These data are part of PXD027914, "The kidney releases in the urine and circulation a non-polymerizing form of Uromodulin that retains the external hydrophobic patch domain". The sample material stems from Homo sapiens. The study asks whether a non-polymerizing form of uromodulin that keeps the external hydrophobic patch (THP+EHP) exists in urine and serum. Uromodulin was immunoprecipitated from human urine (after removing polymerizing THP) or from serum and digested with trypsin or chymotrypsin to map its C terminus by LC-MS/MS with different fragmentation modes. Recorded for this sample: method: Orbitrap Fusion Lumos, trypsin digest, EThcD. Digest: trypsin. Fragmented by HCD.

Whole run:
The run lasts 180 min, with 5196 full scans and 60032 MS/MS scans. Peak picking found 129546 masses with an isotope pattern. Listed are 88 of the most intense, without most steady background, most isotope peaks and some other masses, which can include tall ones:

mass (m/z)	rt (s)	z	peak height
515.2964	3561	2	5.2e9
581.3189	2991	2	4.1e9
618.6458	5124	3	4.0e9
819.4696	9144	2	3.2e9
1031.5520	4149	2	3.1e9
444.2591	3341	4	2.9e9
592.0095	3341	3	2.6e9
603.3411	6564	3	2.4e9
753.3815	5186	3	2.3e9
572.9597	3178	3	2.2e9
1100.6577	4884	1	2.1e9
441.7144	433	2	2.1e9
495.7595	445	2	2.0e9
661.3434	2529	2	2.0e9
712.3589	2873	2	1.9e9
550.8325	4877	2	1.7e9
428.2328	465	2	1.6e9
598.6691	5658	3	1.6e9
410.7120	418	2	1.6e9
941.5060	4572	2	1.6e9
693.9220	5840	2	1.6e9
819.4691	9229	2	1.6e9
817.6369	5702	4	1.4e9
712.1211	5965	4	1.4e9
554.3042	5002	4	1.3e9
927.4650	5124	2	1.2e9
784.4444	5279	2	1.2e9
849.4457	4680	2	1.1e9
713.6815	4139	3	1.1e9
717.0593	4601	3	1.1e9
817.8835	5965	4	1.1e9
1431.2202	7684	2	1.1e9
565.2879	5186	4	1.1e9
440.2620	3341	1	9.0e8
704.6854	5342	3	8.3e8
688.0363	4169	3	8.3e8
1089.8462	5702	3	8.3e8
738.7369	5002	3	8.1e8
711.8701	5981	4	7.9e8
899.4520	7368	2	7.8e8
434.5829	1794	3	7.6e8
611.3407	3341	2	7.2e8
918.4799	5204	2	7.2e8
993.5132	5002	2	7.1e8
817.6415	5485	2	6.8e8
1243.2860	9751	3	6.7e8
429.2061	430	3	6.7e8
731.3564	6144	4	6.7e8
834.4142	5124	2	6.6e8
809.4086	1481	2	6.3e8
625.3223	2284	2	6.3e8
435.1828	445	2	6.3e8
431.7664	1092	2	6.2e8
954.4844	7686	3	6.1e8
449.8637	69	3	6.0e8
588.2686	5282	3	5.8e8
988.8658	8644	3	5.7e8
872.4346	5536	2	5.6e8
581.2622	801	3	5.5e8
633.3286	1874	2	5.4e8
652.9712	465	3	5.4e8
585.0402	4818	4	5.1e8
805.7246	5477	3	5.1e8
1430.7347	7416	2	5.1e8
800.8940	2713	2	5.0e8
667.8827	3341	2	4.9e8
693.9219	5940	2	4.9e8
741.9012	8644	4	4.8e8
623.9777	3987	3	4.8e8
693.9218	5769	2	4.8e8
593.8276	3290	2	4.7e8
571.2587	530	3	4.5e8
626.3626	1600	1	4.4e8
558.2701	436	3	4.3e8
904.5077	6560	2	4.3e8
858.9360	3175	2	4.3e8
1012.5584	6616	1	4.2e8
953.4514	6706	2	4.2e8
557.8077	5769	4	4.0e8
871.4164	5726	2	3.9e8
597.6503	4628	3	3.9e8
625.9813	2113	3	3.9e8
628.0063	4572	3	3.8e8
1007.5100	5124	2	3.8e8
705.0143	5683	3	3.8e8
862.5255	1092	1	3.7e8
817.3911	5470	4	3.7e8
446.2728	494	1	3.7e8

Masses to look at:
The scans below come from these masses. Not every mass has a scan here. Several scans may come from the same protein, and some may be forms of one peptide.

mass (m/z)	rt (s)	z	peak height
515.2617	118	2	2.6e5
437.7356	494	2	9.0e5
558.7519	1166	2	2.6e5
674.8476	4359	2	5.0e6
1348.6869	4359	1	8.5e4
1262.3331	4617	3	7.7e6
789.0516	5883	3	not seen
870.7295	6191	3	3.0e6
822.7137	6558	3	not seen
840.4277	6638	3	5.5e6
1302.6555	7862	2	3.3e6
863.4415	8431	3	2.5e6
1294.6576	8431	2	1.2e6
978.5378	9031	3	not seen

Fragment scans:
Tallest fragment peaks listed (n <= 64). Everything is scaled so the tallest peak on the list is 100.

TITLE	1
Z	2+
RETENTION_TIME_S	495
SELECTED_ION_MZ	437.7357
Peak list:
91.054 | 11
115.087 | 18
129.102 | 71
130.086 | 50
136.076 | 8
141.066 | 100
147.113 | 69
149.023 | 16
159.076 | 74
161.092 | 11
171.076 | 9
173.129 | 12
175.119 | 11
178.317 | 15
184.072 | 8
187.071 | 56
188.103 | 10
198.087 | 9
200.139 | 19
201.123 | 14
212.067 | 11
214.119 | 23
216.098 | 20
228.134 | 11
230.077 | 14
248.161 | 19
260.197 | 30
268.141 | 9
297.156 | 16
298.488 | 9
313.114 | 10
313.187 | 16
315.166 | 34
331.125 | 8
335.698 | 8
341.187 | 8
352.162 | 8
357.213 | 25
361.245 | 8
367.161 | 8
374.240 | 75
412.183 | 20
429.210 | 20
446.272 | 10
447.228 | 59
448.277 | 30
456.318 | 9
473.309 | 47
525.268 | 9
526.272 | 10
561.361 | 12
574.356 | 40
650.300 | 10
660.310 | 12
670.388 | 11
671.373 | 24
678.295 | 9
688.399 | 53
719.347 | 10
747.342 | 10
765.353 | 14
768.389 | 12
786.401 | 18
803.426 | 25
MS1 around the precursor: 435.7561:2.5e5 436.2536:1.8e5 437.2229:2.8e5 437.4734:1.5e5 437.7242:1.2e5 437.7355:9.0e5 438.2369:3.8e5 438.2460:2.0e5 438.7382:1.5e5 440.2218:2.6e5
Sequence: ADNKLADK, 99%
Identified fragments: 147.113: y1, 574.356: y5, 688.399: y6, 803.426: y7, 187.071: b2, 429.210: b4, 129.102: y1-H2O, 130.086: y1-NH3, 315.166: y3-H2O, 670.388: y6-H2O, 671.373: y6-NH3, 335.698: y6-H2O^2+, 786.401: y7-NH3, 412.183: b4-NH3, 525.268: b5-NH3, 159.076: a2

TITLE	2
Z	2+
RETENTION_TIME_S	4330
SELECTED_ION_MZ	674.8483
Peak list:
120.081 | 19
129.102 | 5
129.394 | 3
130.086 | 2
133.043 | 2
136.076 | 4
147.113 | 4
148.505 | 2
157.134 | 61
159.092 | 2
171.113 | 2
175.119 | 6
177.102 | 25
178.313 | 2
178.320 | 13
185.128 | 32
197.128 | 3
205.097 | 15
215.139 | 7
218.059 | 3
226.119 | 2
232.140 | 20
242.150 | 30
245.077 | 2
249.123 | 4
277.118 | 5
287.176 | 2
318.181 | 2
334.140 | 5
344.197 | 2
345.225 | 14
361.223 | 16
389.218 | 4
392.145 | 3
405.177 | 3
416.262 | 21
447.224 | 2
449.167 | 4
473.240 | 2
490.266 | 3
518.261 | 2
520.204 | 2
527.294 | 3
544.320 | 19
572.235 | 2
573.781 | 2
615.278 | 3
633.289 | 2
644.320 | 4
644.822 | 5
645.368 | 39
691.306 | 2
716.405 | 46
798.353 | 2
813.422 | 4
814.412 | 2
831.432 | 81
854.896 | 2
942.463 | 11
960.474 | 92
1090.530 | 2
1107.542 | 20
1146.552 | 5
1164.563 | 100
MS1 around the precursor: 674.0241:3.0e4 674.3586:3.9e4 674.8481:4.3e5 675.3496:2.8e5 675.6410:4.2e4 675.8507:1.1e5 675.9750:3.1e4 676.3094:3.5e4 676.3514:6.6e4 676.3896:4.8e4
Sequence: ALGFEN[Deamidated]ATQALGR, 99%
Identified fragments: 175.119: y1, 232.140: y2, 345.225: y3, 416.262: y4, 544.320: y5, 645.368: y6, 716.405: y7, 831.432: y8, 960.474: y9, 1107.542: y10, 1164.563: y11, 185.128: b2, 242.150: b3, 389.218: b4, 518.261: b5, 633.289: b6, 527.294: y5-NH3, 813.422: y8-H2O, 814.412: y8-NH3, 942.463: y9-H2O, 1146.552: y11-H2O, 573.781: y11-H2O^2+, 615.278: b6-H2O, 157.134: a2, 361.223: a4, 490.266: a5, 171.113: int LG, 177.102: int GF-CO, 205.097: int GF, 245.077: int EN[Deamidated], 249.123: int FE-CO, 277.118: int FE, 318.181: int LGF, 334.140: int GFE, 392.145: int FEN[Deamidated], 447.224: int LGFE, 449.167: int GFEN[Deamidated], 120.081: Imm-F

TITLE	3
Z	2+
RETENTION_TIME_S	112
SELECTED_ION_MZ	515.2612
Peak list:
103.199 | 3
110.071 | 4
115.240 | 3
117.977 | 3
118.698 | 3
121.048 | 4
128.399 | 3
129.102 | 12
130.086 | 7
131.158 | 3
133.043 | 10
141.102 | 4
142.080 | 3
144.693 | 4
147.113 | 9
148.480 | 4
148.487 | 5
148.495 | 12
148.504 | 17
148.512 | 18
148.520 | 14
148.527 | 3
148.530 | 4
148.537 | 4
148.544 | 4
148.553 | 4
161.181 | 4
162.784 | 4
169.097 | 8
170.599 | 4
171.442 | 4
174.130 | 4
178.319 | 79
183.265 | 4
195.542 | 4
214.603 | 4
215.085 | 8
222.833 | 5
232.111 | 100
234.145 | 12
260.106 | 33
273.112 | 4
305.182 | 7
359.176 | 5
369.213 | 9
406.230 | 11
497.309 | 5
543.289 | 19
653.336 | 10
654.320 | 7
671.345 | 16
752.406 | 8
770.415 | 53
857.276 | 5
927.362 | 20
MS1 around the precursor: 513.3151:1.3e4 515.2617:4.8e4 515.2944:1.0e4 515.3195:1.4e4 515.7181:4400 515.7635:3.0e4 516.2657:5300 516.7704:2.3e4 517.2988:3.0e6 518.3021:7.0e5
Sequence: C[Carbamidomethyl]VVQHTASK, 99%
Identified fragments: 147.113: y1, 234.145: y2, 305.182: y3, 406.230: y4, 543.289: y5, 671.345: y6, 770.415: y7, 260.106: b2, 359.176: b3, 129.102: y1-H2O, 130.086: y1-NH3, 653.336: y6-H2O, 654.320: y6-NH3, 752.406: y7-H2O, 133.043: a1, 232.111: a2, 110.071: Imm-H

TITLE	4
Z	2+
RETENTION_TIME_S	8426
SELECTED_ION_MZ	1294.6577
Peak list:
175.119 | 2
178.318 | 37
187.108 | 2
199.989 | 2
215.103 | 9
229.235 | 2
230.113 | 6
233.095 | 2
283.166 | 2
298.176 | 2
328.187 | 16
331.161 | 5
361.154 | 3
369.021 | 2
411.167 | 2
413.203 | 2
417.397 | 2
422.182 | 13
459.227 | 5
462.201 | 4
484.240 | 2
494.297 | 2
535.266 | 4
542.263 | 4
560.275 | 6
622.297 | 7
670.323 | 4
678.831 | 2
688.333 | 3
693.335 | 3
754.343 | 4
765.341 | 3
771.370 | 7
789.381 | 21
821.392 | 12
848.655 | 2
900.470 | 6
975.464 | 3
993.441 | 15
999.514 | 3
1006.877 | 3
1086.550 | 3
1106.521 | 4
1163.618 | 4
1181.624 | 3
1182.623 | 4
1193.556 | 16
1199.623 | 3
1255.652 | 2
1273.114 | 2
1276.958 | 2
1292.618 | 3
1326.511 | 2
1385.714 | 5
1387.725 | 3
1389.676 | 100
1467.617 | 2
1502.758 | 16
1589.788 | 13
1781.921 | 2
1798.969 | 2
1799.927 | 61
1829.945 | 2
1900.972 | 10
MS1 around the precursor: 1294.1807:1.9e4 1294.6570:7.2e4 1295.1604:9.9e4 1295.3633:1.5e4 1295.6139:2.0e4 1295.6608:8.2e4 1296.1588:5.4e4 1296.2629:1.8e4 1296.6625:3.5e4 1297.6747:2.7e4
Sequence: none found

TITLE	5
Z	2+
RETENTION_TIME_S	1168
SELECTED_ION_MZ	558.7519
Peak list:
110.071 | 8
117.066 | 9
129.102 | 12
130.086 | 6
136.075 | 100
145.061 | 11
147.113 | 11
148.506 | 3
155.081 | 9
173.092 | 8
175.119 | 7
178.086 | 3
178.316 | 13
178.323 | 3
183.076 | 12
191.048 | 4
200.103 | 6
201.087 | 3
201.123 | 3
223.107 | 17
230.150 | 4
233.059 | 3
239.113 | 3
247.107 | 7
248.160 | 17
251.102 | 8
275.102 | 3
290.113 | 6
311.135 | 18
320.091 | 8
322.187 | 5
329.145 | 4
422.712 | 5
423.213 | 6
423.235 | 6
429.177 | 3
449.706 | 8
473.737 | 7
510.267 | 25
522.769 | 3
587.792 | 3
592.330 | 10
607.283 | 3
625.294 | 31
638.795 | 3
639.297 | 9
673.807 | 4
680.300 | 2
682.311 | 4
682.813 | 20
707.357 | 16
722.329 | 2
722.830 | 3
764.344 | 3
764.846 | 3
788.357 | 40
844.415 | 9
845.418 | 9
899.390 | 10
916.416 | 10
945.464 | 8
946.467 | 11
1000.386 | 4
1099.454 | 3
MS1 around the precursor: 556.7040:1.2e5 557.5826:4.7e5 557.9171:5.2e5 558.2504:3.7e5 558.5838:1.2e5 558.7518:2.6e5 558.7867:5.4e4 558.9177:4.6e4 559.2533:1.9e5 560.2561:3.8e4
Sequence: EAQYN[Deamidated]STFR, 99%
Identified fragments: 175.119: y1, 322.187: y2, 423.235: y3, 510.267: y4, 625.294: y5, 788.357: y6, 916.416: y7, 201.087: b2, 329.145: b3, 607.283: y5-H2O, 899.390: y7-NH3, 449.706: y7-H2O^2+, 183.076: b2-H2O, 311.135: b3-H2O, 173.092: a2, 200.103: int AQ, 136.075: Imm-Y

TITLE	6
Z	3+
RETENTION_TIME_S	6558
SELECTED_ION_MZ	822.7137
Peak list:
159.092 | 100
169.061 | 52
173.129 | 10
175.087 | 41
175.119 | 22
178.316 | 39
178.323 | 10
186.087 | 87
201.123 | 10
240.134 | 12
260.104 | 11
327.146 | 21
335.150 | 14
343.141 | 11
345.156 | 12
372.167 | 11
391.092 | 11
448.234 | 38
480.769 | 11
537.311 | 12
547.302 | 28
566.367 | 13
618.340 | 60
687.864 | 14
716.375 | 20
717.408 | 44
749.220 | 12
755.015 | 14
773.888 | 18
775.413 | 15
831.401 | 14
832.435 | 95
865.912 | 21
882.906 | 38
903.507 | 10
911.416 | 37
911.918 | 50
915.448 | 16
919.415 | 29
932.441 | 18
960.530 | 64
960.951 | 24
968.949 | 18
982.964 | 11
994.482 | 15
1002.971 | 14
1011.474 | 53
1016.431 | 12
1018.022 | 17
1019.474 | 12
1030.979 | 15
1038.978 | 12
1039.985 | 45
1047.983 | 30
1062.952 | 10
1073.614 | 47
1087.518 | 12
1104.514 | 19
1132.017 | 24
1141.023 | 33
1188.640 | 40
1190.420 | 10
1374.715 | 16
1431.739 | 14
Sequence: GQWGTVC[Carbamidomethyl]DNLWDLTDASVVC[Propionamide]R, 40%
Identified fragments: 175.119: y1, 175.087: y2^2+, 448.234: y3, 547.302: y4, 919.415: y15^2+, 968.949: y16^2+, 1019.474: y17^2+, 1047.983: y18^2+, 1141.023: y19^2+, 186.087: b2, 372.167: b3, 1038.978: y18-H2O^2+, 1132.017: y19-H2O^2+, 169.061: b2-NH3, 327.146: int WGT-H2O, 345.156: int WGT, 159.092: Imm-W

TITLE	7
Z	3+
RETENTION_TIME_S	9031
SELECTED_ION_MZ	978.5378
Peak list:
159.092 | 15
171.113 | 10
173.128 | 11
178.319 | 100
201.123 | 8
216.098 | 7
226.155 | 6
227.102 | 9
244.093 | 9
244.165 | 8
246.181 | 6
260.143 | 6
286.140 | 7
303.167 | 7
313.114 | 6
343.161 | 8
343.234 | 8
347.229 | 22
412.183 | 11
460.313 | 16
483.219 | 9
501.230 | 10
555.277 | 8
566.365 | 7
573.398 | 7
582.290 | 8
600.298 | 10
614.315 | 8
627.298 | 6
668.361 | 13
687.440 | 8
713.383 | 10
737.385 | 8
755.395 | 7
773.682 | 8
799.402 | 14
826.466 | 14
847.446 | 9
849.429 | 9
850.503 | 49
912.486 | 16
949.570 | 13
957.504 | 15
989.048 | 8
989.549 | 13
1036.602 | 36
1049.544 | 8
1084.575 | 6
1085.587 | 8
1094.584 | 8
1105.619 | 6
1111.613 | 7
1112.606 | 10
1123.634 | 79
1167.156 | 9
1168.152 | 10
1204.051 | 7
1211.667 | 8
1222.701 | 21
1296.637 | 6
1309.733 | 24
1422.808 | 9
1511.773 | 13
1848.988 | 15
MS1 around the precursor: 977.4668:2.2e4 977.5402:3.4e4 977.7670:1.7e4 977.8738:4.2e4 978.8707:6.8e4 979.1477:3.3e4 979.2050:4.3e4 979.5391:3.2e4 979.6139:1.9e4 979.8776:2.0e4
Sequence: AVDQSVLLMKPEAELSVSSVYNLLTVK, 99%
Identified fragments: 246.181: y2, 347.229: y3, 460.313: y4, 573.398: y5, 687.440: y6, 850.503: y7, 949.570: y8, 1036.602: y9, 1123.634: y10, 1222.701: y11, 1309.733: y12, 1422.808: y13, 1848.988: y17, 989.048: y18^2+, 171.113: b2, 286.140: b3, 501.230: b5, 600.298: b6, 713.383: b7, 826.466: b8, 957.504: b9, 1511.773: b14, 1105.619: y10-H2O, 483.219: b5-H2O, 582.290: b6-H2O, 847.446: b16-H2O^2+, 173.128: int LS-CO, 201.123: int LS, 216.098: int QS, 226.155: int KP, 227.102: int PE, 244.093: int DQ, 260.143: int MK, 343.161: int VDQ, 627.298: int PEAELS, 989.549: y18^2+ iso1

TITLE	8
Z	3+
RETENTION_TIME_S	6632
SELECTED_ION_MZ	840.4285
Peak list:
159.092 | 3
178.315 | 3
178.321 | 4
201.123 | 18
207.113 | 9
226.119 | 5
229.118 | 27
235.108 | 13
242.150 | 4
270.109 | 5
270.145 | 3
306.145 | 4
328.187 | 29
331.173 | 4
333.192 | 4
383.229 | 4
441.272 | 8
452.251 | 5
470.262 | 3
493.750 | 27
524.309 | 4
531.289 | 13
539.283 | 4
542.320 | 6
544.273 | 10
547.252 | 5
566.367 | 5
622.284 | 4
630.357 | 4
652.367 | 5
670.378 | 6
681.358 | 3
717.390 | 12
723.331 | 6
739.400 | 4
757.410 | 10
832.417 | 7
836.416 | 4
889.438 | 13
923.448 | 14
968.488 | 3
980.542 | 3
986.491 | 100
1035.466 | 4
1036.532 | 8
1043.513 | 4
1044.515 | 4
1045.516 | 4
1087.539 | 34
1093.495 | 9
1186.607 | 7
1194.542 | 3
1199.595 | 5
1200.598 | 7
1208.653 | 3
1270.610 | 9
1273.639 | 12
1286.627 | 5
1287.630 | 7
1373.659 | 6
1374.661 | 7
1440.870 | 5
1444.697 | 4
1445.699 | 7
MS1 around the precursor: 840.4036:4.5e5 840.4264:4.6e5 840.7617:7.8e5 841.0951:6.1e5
Sequence: unidentified

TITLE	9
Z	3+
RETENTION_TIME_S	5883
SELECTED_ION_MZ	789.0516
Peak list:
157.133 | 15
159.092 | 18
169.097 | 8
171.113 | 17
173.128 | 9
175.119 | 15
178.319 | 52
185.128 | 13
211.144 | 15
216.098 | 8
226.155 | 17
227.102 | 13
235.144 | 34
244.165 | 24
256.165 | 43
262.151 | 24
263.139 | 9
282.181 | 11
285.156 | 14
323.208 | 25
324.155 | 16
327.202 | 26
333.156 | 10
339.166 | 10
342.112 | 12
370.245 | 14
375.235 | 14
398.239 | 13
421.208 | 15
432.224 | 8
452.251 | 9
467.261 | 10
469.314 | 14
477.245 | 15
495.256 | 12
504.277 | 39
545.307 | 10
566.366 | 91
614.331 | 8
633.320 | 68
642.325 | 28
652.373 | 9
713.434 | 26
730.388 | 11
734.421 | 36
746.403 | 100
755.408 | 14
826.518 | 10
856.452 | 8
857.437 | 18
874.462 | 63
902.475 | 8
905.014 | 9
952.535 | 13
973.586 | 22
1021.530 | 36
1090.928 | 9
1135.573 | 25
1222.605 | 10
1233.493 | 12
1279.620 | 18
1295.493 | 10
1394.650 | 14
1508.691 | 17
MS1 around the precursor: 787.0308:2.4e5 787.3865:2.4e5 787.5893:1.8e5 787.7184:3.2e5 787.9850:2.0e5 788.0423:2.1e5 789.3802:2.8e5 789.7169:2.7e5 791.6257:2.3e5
Sequence: AALAAFNAQNNGSNFQLEEISR, 90%
Identified fragments: 175.119: y1, 262.151: y2, 375.235: y3, 504.277: y4, 633.320: y5, 746.403: y6, 874.462: y7, 1021.530: y8, 1135.573: y9, 1222.605: y10, 1279.620: y11, 256.165: b3, 327.202: b4, 398.239: b5, 545.307: b6, 730.388: b8, 856.452: y7-H2O, 857.437: y7-NH3, 642.325: b7-NH3, 370.245: a5, 157.133: int AL-CO, 185.128: int AL, 333.156: int AFN

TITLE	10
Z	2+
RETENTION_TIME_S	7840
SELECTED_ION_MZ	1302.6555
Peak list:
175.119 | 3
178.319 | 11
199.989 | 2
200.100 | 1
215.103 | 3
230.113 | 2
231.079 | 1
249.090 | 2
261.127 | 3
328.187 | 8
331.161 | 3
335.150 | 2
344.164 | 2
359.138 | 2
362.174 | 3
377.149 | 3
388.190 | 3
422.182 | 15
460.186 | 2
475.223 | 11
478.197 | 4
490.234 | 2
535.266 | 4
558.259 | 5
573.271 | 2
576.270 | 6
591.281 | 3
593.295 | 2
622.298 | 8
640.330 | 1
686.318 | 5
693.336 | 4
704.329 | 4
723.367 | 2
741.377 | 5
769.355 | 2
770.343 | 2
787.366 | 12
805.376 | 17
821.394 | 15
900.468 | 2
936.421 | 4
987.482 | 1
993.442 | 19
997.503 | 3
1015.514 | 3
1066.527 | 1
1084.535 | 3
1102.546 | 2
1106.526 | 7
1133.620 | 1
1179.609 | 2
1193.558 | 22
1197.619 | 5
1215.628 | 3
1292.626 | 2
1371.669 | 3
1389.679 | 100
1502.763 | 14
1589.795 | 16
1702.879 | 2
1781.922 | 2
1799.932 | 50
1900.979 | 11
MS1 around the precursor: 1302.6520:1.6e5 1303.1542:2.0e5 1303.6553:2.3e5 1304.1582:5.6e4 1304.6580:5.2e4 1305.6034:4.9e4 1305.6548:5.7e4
Sequence: not identified

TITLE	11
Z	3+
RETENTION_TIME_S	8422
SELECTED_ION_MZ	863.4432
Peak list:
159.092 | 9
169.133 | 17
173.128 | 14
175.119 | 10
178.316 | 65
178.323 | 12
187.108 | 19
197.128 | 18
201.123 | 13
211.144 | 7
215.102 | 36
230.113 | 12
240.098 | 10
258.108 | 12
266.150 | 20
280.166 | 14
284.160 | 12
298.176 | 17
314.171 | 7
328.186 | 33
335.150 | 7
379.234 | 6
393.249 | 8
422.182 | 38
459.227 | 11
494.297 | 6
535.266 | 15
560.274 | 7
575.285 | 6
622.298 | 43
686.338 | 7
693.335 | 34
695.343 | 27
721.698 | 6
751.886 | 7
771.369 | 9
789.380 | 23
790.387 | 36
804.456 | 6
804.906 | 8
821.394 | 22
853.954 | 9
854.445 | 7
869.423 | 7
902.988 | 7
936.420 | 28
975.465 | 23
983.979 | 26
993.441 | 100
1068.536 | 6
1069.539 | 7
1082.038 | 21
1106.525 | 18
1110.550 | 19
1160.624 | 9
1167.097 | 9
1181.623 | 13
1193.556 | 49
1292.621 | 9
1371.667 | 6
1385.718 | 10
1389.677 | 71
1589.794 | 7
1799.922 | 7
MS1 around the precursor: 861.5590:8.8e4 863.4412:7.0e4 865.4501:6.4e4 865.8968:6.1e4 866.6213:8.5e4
Sequence: unassigned

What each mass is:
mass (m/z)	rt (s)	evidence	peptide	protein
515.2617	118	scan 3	C[Carbamidomethyl]VVQHTASK	Immunoglobulin delta heavy chain (P0DOX3) (or a close relative)
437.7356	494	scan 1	ADNKLADK	spa of Staphylococcus aureus, a contaminant
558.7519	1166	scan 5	EAQYN[Deamidated]STFR	-
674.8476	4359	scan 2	ALGFEN[Deamidated]ATQALGR	LGALS3BP
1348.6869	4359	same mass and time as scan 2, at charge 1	ALGFEN[Deamidated]ATQALGR	LGALS3BP
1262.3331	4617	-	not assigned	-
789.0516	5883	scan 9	AALAAFNAQNNGSNFQLEEISR	AHSG
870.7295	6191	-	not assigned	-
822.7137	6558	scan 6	GQWGTVC[Carbamidomethyl]DNLWDLTDASVVC[Propionamide]R (only a guess)	LGALS3BP, if the peptide is right
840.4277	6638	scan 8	not assigned	-
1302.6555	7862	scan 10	not assigned	-
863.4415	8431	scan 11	not assigned	-
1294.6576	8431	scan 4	not assigned	-
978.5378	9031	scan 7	AVDQSVLLMKPEAELSVSSVYNLLTVK	PZP